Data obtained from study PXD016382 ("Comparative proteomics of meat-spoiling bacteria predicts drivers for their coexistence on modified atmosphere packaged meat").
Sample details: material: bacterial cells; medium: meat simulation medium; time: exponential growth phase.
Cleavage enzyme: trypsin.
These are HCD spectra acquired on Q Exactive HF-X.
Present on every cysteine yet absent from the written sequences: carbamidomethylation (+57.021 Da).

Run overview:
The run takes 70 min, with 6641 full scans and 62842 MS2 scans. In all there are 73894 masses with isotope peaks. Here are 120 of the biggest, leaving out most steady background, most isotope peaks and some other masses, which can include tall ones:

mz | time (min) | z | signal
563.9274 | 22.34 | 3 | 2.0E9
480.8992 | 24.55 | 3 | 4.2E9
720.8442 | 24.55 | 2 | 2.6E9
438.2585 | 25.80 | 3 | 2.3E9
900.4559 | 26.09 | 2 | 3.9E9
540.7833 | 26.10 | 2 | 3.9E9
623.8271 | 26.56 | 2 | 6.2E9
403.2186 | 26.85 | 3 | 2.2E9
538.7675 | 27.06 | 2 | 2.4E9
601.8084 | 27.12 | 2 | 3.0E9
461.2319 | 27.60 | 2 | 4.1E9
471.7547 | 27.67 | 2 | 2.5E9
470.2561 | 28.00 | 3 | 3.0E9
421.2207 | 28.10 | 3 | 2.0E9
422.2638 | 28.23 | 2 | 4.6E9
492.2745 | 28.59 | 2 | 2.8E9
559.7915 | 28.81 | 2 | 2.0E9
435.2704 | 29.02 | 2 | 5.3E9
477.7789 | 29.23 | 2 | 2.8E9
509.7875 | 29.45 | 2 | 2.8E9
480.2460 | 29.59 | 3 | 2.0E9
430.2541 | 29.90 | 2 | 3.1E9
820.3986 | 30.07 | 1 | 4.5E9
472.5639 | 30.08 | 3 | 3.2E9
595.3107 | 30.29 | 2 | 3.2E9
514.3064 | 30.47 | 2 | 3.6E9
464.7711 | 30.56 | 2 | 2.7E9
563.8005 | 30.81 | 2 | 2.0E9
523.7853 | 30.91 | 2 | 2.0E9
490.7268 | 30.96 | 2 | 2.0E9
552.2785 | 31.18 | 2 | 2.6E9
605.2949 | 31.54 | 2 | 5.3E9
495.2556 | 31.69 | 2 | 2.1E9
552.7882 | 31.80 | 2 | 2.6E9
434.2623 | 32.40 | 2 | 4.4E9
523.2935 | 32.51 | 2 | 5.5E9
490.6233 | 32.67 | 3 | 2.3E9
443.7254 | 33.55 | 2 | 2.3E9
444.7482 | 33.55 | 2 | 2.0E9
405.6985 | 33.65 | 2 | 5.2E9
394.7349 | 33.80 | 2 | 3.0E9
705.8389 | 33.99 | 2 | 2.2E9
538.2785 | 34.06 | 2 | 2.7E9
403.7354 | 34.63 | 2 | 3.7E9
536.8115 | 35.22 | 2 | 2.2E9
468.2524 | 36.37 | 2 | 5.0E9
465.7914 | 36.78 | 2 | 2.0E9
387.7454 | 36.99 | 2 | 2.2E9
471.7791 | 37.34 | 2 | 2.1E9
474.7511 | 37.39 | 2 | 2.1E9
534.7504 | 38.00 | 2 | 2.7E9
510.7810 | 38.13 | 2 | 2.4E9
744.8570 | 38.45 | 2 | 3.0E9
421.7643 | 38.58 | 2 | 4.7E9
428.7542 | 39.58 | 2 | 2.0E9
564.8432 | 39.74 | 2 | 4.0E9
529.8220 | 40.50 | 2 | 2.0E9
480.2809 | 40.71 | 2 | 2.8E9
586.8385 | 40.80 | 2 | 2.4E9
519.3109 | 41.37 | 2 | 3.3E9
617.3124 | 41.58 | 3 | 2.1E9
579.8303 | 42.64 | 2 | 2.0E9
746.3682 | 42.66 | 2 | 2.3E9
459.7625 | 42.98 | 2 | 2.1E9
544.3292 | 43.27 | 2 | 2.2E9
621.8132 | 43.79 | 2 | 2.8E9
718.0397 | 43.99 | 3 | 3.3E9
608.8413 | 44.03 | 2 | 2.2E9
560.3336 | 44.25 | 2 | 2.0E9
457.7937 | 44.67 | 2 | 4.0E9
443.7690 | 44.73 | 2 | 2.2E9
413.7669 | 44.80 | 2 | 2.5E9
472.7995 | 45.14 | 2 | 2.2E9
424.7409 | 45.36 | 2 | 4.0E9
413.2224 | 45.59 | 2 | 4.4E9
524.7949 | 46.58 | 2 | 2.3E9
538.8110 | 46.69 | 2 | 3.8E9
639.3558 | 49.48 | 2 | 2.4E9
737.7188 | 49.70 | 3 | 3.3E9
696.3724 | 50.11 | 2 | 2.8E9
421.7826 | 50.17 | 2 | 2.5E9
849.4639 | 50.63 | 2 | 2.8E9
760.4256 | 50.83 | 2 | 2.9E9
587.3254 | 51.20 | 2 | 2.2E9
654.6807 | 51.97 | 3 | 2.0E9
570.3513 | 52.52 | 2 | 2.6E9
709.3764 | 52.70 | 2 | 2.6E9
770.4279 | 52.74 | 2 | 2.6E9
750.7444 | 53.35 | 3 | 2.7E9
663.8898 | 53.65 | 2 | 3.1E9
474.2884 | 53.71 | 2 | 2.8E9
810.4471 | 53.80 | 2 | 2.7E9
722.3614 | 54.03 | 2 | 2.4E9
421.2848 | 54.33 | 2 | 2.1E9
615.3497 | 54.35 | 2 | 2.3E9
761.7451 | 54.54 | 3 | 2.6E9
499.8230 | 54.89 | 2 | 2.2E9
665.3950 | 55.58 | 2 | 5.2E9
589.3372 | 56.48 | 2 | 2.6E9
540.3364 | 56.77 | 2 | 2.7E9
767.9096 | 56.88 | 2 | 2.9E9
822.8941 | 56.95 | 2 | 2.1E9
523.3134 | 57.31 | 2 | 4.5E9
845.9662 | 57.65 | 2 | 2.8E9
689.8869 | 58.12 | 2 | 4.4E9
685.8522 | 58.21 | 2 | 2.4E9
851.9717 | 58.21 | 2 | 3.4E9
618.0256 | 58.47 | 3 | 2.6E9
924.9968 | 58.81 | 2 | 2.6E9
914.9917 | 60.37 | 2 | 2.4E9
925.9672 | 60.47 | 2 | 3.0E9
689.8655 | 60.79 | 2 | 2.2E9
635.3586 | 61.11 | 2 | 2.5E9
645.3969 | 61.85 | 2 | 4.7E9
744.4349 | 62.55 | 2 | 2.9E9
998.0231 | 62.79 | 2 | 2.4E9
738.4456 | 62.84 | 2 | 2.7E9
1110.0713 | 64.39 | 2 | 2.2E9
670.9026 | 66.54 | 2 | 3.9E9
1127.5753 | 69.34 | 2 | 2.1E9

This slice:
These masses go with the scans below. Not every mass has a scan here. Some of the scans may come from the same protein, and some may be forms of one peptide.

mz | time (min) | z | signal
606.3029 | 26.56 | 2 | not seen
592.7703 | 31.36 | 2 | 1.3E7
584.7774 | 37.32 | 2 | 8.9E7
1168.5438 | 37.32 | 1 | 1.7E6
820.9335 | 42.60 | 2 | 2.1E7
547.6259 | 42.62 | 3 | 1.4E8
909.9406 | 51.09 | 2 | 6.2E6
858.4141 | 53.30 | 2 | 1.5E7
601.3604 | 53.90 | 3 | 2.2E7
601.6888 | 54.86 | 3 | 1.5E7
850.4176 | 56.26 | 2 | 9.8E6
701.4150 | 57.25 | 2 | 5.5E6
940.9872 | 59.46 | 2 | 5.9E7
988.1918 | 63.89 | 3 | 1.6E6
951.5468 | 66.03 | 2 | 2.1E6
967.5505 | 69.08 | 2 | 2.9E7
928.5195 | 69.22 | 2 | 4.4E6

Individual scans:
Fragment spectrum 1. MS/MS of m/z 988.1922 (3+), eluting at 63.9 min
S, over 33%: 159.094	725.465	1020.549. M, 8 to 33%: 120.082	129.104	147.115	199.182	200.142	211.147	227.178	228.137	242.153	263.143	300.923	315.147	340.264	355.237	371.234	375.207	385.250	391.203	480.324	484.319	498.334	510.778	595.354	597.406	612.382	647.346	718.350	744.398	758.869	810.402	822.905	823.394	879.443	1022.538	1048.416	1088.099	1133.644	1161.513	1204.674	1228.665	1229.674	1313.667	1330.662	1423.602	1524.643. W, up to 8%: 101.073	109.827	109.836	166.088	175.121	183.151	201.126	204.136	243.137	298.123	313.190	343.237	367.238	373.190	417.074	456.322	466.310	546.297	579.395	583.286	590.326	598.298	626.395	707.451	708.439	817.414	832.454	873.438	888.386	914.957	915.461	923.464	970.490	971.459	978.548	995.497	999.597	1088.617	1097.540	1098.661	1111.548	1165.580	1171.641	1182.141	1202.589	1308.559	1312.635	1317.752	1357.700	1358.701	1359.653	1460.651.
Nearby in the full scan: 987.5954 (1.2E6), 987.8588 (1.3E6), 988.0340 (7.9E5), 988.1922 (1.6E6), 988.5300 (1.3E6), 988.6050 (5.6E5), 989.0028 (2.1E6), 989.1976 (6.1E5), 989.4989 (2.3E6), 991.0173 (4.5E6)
Sequence: LVSHPNFAETSFWQLAIPIYTNEVGK isolated at M+1 (confidence 0.90)
What each peak is: 1020.549 (y9), 159.094 (imm W), 120.082 (imm F), 1330.662 (b12), 1133.644 (y10), 822.905 (b14(2+)), 129.104 (y1-H2O), 1204.674 (y11), 758.869 (b13(2+)), 510.778 (y9(2+)), 879.443 (b15(2+)), 718.350 (internal PIYTNE), 647.346 (y6), 810.402 (y7), 147.115 (y1), 1317.752 (y12), 915.461 (b16(2+) iso1), 1312.635 (b12-H2O), 995.497 (b9), 313.190 (internal QLA), 583.286 (b11-H2O(2+)), 546.297 (y5), 914.957 (b16(2+)), 204.136 (y2), 101.073 (imm Q), 1165.580 (b11-H2O)

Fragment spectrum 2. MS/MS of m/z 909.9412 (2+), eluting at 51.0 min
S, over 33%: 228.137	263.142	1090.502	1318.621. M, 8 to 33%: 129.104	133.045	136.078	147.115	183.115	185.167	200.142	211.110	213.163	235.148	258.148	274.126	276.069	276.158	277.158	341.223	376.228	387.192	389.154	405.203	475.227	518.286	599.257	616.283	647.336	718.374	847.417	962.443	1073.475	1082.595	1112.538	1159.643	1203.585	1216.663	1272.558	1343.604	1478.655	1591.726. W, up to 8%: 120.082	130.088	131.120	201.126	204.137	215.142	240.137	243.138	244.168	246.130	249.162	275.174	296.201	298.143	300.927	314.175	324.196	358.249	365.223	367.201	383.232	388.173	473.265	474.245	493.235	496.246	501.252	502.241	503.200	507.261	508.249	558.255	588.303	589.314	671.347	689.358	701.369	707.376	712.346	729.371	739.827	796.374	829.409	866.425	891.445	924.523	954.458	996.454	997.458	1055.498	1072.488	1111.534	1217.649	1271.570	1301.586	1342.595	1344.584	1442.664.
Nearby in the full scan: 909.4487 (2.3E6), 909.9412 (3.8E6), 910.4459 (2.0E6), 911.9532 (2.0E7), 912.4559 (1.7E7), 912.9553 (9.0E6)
Sequence: LNLCDIQDEAEIEEK (confidence 0.99)
What each peak is: 228.137 (b2), 1090.502 (y9), 1318.621 (y11), 962.443 (y8), 341.223 (b3), 389.154 (internal LCD), 1478.655 (y12), 518.286 (y4), 1203.585 (y10), 405.203 (y3), 387.192 (y3-H2O), 1073.475 (y9-NH3), 616.283 (b5), 718.374 (y6), 200.142 (a2), 847.417 (y7), 276.158 (y2), 147.115 (y1), 211.110 (b2-NH3), 276.069 (internal CD), 129.104 (y1-H2O), 274.126 (internal LC), 599.257 (b5-NH3), 647.336 (y5), 258.148 (y2-H2O), 133.045 (imm C(cam)), 1591.726 (y13), 1072.488 (y9-H2O), 502.241 (internal LCDI), 729.371 (b6), 712.346 (b6-NH3), 503.200 (internal NLCD), 829.409 (y7-H2O), 796.374 (y13(2+)), 501.252 (b4), 130.088 (y1-NH3), 388.173 (y3-NH3), 243.138 (internal EI), 1301.586 (b11), 215.142 (internal EI-CO), 314.175 (internal AEI), 739.827 (y12(2+)), 246.130 (internal LC-CO), 954.458 (b8-H2O), 324.196 (b3-NH3)

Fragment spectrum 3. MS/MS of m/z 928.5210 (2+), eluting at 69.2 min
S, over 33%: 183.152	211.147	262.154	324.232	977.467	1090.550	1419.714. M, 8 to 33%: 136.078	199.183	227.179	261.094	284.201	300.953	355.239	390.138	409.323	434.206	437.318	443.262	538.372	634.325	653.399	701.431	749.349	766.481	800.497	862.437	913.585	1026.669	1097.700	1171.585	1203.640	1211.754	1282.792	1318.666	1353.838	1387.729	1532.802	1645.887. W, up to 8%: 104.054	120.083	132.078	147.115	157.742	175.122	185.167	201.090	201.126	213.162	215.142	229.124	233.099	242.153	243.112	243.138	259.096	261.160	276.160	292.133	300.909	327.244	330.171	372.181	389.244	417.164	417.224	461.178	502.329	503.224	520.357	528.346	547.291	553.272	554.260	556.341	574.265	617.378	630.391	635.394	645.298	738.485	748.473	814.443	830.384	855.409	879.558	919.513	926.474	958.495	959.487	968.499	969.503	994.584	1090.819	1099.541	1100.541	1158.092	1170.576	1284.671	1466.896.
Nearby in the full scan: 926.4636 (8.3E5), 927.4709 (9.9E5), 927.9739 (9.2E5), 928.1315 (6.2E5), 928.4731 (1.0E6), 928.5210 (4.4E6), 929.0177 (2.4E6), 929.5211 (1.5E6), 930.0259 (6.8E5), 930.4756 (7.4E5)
Sequence: PILLTDILDLDSLGDSR (confidence 0.99)
What each peak is: 324.232 (b3), 211.147 (b2), 183.152 (a2), 1419.714 (y13), 1090.550 (y10), 262.154 (y2), 977.467 (y9), 1318.666 (y12), 653.399 (b6), 634.325 (y6), 1532.802 (y14), 862.437 (y8), 437.318 (b4), 1203.640 (y11), 1645.887 (y15), 409.323 (a4), 227.179 (internal IL), 199.183 (internal IL-CO), 749.349 (y7), 766.481 (b7), 538.372 (b5), 434.206 (y4), 201.126 (internal SL), 229.124 (internal DI), 520.357 (b5-H2O), 330.171 (internal LTD), 919.513 (prec-H2O(2+)), 547.291 (y5), 738.485 (a7), 215.142 (internal LT), 175.122 (y1), 748.473 (b7-H2O), 879.558 (b8), 814.443 (y15-H2O(2+))

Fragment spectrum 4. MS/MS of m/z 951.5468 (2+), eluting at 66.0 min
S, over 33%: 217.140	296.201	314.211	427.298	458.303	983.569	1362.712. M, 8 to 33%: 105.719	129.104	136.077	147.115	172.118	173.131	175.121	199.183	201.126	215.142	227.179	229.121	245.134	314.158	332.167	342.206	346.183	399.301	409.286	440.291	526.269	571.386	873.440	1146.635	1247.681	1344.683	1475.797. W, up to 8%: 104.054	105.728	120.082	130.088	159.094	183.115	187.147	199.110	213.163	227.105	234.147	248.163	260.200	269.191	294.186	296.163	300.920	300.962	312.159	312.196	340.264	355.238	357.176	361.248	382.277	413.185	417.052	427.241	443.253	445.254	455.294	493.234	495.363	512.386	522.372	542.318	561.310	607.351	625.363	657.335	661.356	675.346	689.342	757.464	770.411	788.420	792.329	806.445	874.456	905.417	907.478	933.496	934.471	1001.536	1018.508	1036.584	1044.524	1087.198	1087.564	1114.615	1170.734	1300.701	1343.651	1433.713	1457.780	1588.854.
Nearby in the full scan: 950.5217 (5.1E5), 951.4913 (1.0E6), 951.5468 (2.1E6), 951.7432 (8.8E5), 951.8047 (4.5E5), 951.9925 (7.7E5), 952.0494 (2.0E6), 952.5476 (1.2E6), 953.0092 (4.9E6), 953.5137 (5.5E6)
Sequence: LSILIDTYPEWIPTLK (confidence 0.99)
What each peak is: 458.303 (y4), 296.201 (b3-H2O), 983.569 (y8), 314.211 (b3), 1362.712 (y11), 427.298 (b4), 201.126 (b2), 1475.797 (y12), 409.286 (b4-H2O), 1247.681 (y10), 1146.635 (y9), 399.301 (a4), 227.179 (internal IL), 129.104 (y1-H2O), 342.206 (internal LID), 229.121 (internal ID), 136.077 (imm Y), 199.183 (internal IL-CO), 173.131 (a2), 571.386 (y5), 440.291 (y4-H2O), 215.142 (internal TL), 147.115 (y1), 526.269 (internal PEWI), 413.185 (internal PEW), 260.200 (y2), 757.464 (y6), 159.094 (imm W), 130.088 (y1-NH3), 183.115 (b2-H2O), 493.234 (internal IDTY), 1457.780 (y12-H2O), 187.147 (internal TL-CO), 294.186 (internal IPT-H2O), 227.105 (internal PE), 443.253 (internal LIDT), 312.196 (internal IPT), 340.264 (internal ILI), 522.372 (b5-H2O), 199.110 (internal PT), 361.248 (y3), 455.294 (internal ILID)

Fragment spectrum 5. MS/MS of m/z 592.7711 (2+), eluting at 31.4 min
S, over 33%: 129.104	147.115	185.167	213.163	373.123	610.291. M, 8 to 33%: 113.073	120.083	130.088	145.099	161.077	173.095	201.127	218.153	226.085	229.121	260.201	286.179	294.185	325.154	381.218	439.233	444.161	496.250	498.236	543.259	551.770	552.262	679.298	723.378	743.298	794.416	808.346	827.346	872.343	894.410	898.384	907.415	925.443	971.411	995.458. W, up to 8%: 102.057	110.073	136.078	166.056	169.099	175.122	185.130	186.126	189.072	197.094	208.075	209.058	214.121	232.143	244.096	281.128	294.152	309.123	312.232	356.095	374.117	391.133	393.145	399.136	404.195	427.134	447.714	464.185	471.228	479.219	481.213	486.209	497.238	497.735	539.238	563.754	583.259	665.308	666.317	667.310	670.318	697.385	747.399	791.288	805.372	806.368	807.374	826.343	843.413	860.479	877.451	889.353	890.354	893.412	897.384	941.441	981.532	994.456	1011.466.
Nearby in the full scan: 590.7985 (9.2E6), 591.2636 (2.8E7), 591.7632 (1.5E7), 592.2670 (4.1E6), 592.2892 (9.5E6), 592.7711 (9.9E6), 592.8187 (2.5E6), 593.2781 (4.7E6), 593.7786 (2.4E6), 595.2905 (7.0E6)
Sequence: ENM(ox)ALNDYAK (confidence 0.90)
What each peak is: 147.115 (y1), 373.123 (b3-H2O), 129.104 (y1-H2O), 610.291 (y5), 723.378 (y6), 794.416 (y7), 130.088 (y1-NH3), 218.153 (y2), 381.218 (y3), 444.161 (b4-H2O), 496.250 (y4), 226.085 (b2-H2O), 201.127 (y2-NH3), 439.233 (y8-CH4SO(2+)), 244.096 (b2), 136.078 (imm Y), 479.219 (y4-NH3), 393.145 (internal NDY), 102.057 (a1), 391.133 (b3), 877.451 (y8-CH4SO), 471.228 (y8(2+)), 464.185 (internal NDYA)
Probably co-isolated: VIVEGM(ox)NMM(ox)K (2+), giving 213.163 (b2), 294.152 (y2), 312.232 (b3), 539.238 (y4), 743.298 (y6), 872.343 (y7), 971.411 (y8)

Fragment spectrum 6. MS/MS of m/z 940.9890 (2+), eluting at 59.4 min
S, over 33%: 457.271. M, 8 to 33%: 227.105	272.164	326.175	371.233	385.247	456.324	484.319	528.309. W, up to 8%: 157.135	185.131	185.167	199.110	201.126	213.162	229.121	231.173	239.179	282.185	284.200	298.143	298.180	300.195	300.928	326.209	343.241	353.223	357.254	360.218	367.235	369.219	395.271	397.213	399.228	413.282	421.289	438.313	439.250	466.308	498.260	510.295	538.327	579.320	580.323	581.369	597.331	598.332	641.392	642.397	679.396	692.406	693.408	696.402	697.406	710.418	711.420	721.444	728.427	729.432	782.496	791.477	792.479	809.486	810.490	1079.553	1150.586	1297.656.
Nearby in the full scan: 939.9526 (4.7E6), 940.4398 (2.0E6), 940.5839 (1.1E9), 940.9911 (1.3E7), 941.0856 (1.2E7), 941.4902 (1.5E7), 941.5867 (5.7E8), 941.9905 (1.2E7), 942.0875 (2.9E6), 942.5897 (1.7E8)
Sequence: ALGAGDVFAYDLDEVAVR (confidence 0.60); else none of these (confidence 0.40)
What each peak is: 1297.656 (y11), 185.131 (b2), 1150.586 (y10), 1079.553 (y9), 157.135 (a2)

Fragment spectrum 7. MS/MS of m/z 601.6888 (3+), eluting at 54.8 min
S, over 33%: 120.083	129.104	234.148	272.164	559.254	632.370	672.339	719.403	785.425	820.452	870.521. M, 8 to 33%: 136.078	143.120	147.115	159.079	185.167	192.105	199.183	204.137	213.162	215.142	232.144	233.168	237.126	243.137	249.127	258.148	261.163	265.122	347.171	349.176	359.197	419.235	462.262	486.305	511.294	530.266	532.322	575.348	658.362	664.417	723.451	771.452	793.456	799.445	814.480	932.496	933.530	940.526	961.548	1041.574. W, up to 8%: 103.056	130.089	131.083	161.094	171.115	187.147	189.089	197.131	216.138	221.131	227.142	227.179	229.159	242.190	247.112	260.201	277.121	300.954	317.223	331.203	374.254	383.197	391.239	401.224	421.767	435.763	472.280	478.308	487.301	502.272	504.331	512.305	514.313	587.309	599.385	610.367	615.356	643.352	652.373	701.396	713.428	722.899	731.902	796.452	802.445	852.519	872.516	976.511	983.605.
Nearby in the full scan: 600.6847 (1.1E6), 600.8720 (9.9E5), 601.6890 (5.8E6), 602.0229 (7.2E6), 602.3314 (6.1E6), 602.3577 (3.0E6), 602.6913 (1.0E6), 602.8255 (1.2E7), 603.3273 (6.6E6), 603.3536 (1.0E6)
Sequence: VLKPN(deam)GLFITSGIIDSK (confidence 0.95)
What each peak is: 120.083 (imm F), 820.452 (y8), 129.104 (y1-H2O), 719.403 (y7), 870.521 (b8), 234.148 (y2), 632.370 (y6), 462.262 (y4), 349.176 (y3), 185.167 (a2), 723.451 (b7), 933.530 (y9), 147.115 (y1), 530.266 (internal PN(deam)GLF), 213.162 (b2), 575.348 (y5), 258.148 (internal SGI), 359.197 (internal ITSG), 643.352 (internal PN(deam)GLFI), 383.197 (internal PN(deam)GL), 731.902 (y14(2+)), 802.445 (y8-H2O), 983.605 (b9), 435.763 (b8(2+)), 130.089 (y1-NH3), 610.367 (b6), 701.396 (y7-H2O), 216.138 (y2-H2O), 722.899 (y14-H2O(2+))

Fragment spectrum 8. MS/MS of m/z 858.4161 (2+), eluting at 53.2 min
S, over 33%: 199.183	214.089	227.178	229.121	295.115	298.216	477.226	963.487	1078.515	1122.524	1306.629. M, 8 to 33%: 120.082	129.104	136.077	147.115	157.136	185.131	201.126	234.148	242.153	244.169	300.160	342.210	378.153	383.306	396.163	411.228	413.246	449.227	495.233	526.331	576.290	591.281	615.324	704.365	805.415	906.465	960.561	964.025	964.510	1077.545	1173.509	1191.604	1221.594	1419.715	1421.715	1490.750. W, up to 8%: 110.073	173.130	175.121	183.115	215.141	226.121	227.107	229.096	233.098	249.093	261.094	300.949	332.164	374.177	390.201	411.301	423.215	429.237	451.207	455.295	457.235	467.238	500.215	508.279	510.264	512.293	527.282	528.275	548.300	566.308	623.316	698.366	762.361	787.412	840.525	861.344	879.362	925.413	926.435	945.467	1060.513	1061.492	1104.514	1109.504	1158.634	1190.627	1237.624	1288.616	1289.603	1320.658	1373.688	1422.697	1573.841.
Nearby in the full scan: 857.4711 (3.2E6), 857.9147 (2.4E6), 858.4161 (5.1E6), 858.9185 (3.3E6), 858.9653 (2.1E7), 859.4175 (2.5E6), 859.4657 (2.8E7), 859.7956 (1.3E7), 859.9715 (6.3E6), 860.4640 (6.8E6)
Sequence: FM(ox)TVVPSWEDYTPK (confidence 0.99)
What each peak is: 1122.524 (y9), 295.115 (b2), 477.226 (b4-H2O), 1221.594 (y10), 378.153 (b3-H2O), 495.233 (b4), 396.163 (b3), 120.082 (imm F), 136.077 (imm Y), 1421.715 (y12), 147.115 (y1), 576.290 (b5-H2O), 244.169 (y2), 129.104 (y1-H2O), 332.164 (b3-CH4SO), 467.238 (a4), 508.279 (y4), 623.316 (y5), 1320.658 (y11), 1104.514 (y9-H2O)

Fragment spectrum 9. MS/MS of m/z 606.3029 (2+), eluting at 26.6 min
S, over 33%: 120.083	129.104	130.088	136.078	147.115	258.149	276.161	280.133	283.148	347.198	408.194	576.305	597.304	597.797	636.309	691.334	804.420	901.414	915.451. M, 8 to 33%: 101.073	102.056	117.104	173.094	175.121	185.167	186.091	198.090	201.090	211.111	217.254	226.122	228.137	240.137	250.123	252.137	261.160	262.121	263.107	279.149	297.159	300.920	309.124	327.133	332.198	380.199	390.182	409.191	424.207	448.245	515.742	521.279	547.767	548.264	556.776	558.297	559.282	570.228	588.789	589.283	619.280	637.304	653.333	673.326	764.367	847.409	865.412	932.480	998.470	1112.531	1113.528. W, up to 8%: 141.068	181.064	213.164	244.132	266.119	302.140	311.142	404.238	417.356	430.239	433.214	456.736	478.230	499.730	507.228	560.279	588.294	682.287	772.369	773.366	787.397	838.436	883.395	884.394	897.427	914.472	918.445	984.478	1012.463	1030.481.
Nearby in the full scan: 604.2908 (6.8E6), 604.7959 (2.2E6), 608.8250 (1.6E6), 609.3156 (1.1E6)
Sequence: no reliable match

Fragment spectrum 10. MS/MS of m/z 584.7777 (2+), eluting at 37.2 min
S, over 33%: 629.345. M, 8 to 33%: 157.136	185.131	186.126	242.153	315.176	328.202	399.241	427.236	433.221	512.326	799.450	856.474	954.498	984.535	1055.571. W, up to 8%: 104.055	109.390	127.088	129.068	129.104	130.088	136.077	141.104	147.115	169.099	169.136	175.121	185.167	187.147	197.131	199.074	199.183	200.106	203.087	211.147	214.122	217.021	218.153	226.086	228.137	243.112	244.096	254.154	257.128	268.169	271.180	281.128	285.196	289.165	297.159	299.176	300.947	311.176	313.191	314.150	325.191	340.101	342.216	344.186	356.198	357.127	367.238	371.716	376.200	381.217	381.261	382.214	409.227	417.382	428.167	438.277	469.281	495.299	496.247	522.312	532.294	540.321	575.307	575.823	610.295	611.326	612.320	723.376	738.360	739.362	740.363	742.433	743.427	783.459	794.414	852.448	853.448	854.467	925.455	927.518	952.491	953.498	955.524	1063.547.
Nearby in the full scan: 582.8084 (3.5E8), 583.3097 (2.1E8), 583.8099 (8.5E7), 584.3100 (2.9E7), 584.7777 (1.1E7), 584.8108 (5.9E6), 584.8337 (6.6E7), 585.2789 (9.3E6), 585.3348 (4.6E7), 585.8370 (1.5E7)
Compared with scan 5, the neutral mass is about 15.99 Da lighter. The peaks in common include that scan's b2, y1, y2, y3, y4, y5, y6 and y7.
Sequence: ENMALNDYAK (confidence 0.90)
What each peak is: 723.376 (y6), 794.414 (y7), 610.295 (y5), 244.096 (b2), 357.127 (b3-H2O), 226.086 (b2-H2O), 147.115 (y1), 925.455 (y8), 104.055 (imm M), 218.153 (y2), 129.104 (y1-H2O), 381.217 (y3), 496.247 (y4), 136.077 (imm Y), 428.167 (b4-H2O), 130.088 (y1-NH3)
Probably co-isolated: IAGAGGLPVGSGGR (2+), giving 175.121 (y1), 185.131 (b2), 242.153 (b3), 289.165 (y3), 313.191 (b4), 376.200 (y4), 427.236 (b6), 433.221 (y5), 532.294 (y6), 540.321 (b7), 629.345 (y7), 742.433 (y8), 799.450 (y9), 856.474 (y10), 927.518 (y11), 984.535 (y12), 1055.571 (y13)

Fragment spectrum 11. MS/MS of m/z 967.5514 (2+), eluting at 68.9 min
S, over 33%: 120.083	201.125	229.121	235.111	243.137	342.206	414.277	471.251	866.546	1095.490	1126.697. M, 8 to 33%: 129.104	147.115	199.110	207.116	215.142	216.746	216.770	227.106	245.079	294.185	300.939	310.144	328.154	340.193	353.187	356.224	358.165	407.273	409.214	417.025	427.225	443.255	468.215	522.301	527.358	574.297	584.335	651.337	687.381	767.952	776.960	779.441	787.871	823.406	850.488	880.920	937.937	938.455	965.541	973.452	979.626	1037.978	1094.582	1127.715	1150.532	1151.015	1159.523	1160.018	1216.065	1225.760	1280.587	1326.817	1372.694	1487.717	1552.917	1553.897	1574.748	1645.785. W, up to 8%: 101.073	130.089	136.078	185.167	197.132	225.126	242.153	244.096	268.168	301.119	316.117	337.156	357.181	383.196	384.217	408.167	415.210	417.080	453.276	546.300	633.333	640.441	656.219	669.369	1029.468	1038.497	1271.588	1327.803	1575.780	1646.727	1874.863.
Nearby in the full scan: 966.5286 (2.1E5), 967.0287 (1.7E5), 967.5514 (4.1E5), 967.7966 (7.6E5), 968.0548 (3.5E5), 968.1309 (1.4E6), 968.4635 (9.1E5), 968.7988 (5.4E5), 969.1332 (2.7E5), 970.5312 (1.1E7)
Sequence: AYFPETVFLPEILPGIK (confidence 0.99)
What each peak is: 866.546 (y8), 414.277 (y4), 1126.697 (y10), 235.111 (b2), 120.083 (imm F), 328.154 (internal PET), 979.626 (y9), 687.381 (internal PETVFL), 1552.917 (y14), 207.116 (a2), 310.144 (internal PET-H2O), 427.225 (internal PETV), 147.115 (y1), 1326.817 (y12), 574.297 (internal PETVF), 767.952 (y14-H2O(2+)), 129.104 (y1-H2O), 527.358 (y5), 776.960 (y14(2+)), 356.224 (internal EIL), 850.488 (y15(2+)), 1225.760 (y11), 640.441 (y6), 130.089 (y1-NH3), 268.168 (internal LPG), 136.078 (imm Y), 453.276 (internal LPEI)

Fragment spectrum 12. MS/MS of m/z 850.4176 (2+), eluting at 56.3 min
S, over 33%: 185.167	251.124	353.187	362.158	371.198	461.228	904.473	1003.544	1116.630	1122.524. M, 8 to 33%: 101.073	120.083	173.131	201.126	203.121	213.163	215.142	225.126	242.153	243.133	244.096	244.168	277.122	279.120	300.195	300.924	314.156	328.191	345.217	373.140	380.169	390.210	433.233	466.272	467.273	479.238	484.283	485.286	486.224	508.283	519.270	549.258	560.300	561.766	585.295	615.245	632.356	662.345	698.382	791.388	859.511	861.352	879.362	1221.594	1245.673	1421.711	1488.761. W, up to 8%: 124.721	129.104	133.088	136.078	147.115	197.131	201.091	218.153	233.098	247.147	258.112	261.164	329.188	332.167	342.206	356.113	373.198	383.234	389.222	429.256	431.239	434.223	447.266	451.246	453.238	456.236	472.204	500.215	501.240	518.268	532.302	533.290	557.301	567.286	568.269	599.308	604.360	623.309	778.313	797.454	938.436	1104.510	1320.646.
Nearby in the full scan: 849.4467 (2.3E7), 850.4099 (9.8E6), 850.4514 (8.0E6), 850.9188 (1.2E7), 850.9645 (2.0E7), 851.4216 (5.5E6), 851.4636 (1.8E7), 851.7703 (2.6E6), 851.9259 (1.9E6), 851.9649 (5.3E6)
Against scan 8, the neutral mass is about 16.00 Da lighter. The peaks in common include that scan's y1, y2, y4, y5, y9, y10 and y12. Shifted by that mass: scan 8's b2 to 279.120, b3 to 380.169, b4 to 479.238.
Sequence: FMTVVPSWEDYTPK (confidence 0.99)
What each peak is: 1122.524 (y9), 461.228 (b4-H2O), 362.158 (b3-H2O), 251.124 (a2), 380.169 (b3), 279.120 (b2), 120.083 (imm F), 1221.594 (y10), 479.238 (b4), 244.168 (y2), 345.217 (y3), 561.766 (y9(2+)), 300.195 (internal TVV), 328.191 (y3-NH3), 560.300 (b5-H2O), 615.245 (internal PSWED), 314.156 (internal MTV-H2O), 508.283 (y4), 1421.711 (y12), 451.246 (a4), 1104.510 (y9-H2O), 147.115 (y1), 136.078 (imm Y), 431.239 (internal MTVV), 623.309 (y5), 129.104 (y1-H2O), 778.313 (internal PSWEDY), 383.234 (internal VVPS), 332.167 (internal MTV), 938.436 (y7)
Probably co-isolated: LVDQEIVLEISDEAK (2+), giving 213.163 (b2), 218.153 (y2), 549.258 (y5), 585.295 (b5), 662.345 (y6), 698.382 (b6), 791.388 (y7), 797.454 (b7), 904.473 (y8), 1003.544 (y9), 1116.630 (y10), 1245.673 (y11), 1488.761 (y13)

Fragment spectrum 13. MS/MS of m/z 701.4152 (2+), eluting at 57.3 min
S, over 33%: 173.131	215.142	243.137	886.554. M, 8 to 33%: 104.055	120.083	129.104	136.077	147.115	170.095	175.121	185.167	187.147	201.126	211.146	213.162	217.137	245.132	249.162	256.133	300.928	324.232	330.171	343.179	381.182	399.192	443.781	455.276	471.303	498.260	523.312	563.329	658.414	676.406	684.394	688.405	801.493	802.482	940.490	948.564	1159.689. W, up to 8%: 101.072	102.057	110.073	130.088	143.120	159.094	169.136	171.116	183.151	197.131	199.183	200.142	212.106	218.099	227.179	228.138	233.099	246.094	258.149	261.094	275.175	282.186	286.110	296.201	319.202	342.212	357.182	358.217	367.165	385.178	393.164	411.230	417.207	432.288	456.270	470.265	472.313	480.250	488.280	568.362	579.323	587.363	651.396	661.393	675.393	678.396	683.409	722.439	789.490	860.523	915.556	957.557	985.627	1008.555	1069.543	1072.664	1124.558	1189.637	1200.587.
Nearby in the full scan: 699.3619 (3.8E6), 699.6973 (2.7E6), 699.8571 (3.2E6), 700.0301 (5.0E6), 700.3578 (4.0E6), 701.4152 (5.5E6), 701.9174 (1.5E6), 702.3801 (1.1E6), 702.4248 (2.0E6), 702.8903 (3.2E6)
Sequence: LESSVPIIMLTAK (confidence 0.99)
What each peak is: 886.554 (y8), 243.137 (b2), 215.142 (a2), 1159.689 (y11), 201.126 (y2-NH3), 129.104 (y1-H2O), 399.192 (b4-H2O), 147.115 (y1), 443.781 (y8(2+)), 471.303 (internal IIML), 330.171 (b3), 455.276 (internal PIIM), 324.232 (internal PII), 563.329 (y5), 104.055 (imm M), 498.260 (b5-H2O), 1072.664 (y10), 432.288 (y4), 568.362 (internal PIIML), 102.057 (imm E), 130.088 (y1-NH3), 319.202 (y3), 985.627 (y9), 417.207 (b4), 200.142 (y2-H2O)

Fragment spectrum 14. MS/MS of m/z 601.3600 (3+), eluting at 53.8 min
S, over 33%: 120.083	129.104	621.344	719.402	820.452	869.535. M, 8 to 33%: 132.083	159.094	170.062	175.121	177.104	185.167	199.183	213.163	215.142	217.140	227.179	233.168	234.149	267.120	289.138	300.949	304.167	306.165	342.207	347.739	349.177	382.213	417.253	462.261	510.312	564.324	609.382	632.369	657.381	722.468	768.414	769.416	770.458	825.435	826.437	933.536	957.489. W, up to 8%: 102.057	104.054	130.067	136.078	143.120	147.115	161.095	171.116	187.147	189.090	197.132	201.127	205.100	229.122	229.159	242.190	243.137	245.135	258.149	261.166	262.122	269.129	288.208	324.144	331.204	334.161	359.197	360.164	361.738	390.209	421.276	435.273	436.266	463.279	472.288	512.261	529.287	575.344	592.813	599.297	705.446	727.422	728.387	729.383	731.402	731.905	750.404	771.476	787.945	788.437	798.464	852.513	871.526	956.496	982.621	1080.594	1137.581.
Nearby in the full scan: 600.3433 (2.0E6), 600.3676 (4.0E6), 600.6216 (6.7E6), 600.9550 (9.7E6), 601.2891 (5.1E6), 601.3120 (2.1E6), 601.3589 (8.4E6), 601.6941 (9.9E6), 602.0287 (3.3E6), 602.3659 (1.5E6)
Relative to scan 7, the neutral mass is about 0.99 Da lighter. The peaks in common include that scan's y2, y3, y4, y5, y6, y7, y8 and y9. Shifted by that mass, divided by the ion's charge: scan 7's b6 to 609.382, b7 to 722.468, b8 to 869.535, b8(2+) to 435.273, b9 to 982.621.
Sequence: VLKPNGLFITSGIIDSK (confidence 0.99)
What each peak is: 120.083 (imm F), 820.452 (y8), 719.402 (y7), 129.104 (y1-H2O), 869.535 (b8), 632.369 (y6), 234.149 (y2), 722.468 (b7), 185.167 (a2), 462.261 (y4), 349.177 (y3), 199.183 (internal II-CO), 213.163 (b2), 227.179 (internal II), 933.536 (y9), 382.213 (internal PNGL), 342.207 (internal IID), 215.142 (internal IT), 609.382 (b6), 359.197 (internal ITSG), 147.115 (y1), 269.129 (internal PNG), 731.905 (y14(2+) iso1), 982.621 (b9), 1080.594 (y10), 187.147 (internal IT-CO), 575.344 (y5), 529.287 (internal PNGLF), 143.120 (internal GL-CO), 361.738 (b7(2+)), 189.090 (internal TS), 161.095 (internal TS-CO), 171.116 (internal GL), 201.127 (internal ID-CO), 731.402 (y14(2+)), 852.513 (b8-NH3), 229.122 (internal ID), 242.190 (internal LK), 705.446 (b7-NH3), 435.273 (b8(2+)), 258.149 (internal SGI), 197.132 (internal IT-H2O)

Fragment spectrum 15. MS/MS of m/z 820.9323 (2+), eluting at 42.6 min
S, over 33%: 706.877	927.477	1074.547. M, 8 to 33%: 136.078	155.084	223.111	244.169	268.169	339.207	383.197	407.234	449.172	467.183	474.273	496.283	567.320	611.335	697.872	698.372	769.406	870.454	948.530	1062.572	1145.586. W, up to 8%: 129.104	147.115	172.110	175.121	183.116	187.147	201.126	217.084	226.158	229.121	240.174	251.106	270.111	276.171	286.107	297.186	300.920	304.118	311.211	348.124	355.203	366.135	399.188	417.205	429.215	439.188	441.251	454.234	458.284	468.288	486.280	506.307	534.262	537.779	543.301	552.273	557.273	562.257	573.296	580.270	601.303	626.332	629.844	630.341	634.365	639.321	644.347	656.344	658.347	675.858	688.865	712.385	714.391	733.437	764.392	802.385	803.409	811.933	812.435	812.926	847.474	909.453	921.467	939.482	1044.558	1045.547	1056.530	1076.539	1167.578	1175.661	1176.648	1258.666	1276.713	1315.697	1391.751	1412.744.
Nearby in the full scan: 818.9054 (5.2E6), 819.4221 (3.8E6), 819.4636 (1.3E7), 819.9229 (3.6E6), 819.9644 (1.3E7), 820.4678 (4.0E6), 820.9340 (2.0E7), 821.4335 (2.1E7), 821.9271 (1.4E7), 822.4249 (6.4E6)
Sequence: LDPGLAFGTGTHPTTR (confidence 0.99)
What each peak is: 706.877 (y14(2+)), 927.477 (y9), 1074.547 (y10), 1145.586 (y11), 474.273 (y4), 268.169 (internal PGL), 339.207 (internal PGLA), 155.084 (internal PG), 769.406 (y7), 496.283 (b5), 698.372 (y14-H2O(2+) iso1), 697.872 (y14-H2O(2+)), 567.320 (b6), 383.197 (b4), 870.454 (y8), 611.335 (y5), 486.280 (internal PGLAF), 714.391 (b7), 573.296 (y11(2+)), 175.121 (y1), 812.435 (prec-H2O(2+) iso1), 537.779 (y10(2+)), 270.111 (internal DPG), 468.288 (a5), 1315.697 (y13), 630.341 (y12(2+) iso1), 764.392 (y15(2+)), 658.347 (y13(2+)), 1258.666 (y12), 712.385 (y6), 355.203 (a4), 629.844 (y12(2+)), 229.121 (b2), 201.126 (a2), 1412.744 (y14), 811.933 (prec-H2O(2+)), 1056.530 (y10-H2O), 276.171 (y2), 543.301 (internal PGLAFG)
Probably co-isolated: YSDTINTNVQVYPK (2+), giving 147.115 (y1), 244.169 (y2), 251.106 (b2), 366.135 (b3), 407.234 (y3), 467.183 (b4), 506.307 (y4), 580.270 (b5), 634.365 (y5), 733.437 (y6), 847.474 (y7), 948.530 (y8), 1062.572 (y9), 1175.661 (y10), 1276.713 (y11)

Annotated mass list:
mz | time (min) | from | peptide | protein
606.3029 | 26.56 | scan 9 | unlabelled | -
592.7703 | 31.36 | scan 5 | ENM(ox)ALNDYAK | prmA
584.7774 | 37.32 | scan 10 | ENMALNDYAK | prmA
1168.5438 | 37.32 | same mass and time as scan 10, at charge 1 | ENMALNDYAK | prmA
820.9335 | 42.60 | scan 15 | LDPGLAFGTGTHPTTR | prmA
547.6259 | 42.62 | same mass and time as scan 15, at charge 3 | LDPGLAFGTGTHPTTR | prmA
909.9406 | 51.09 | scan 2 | LNLCDIQDEAEIEEK | PucR family transcriptional regulator (A0AAW9JYG8)
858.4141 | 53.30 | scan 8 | FM(ox)TVVPSWEDYTPK | prmA
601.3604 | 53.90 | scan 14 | VLKPNGLFITSGIIDSK | prmA
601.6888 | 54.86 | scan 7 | VLKPN(deam)GLFITSGIIDSK | prmA
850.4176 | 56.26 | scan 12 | FMTVVPSWEDYTPK | prmA
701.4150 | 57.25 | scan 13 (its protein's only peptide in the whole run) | LESSVPIIMLTAK | Response regulator transcription factor (A0AAW9K5E4) (rests on one peptide)
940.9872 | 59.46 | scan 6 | ALGAGDVFAYDLDEVAVR (uncertain) | prmA, if the peptide is right
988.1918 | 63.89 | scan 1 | LVSHPNFAETSFWQLAIPIYTNEVGK isolated at M+1 | PucR family transcriptional regulator (A0AAW9JYG8)
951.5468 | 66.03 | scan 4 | LSILIDTYPEWIPTLK | PucR family transcriptional regulator (A0AAW9JYG8)
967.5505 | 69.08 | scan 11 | AYFPETVFLPEILPGIK | prmA
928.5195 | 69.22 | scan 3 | PILLTDILDLDSLGDSR | PucR family transcriptional regulator (A0AAW9JYG8)

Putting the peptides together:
- Scans 1, 2, 3 and 4: 4 peptides of PucR family transcriptional regulator (RAK27_17025, A0AAW9JYG8). These scans cover residues 2-18, 187-201, 212-237 and 466-481 of its 540 residues.
- Scans 5, 7, 8, 10, 11, 12, 14 and 15: 5 peptides of Ribosomal protein L11 methyltransferase (prmA, A0AAW9JRU0). These scans cover residues 66-82, 126-139, 148-163, 216-225 and 264-280 of its 316 residues. Scan 6 may belong here too.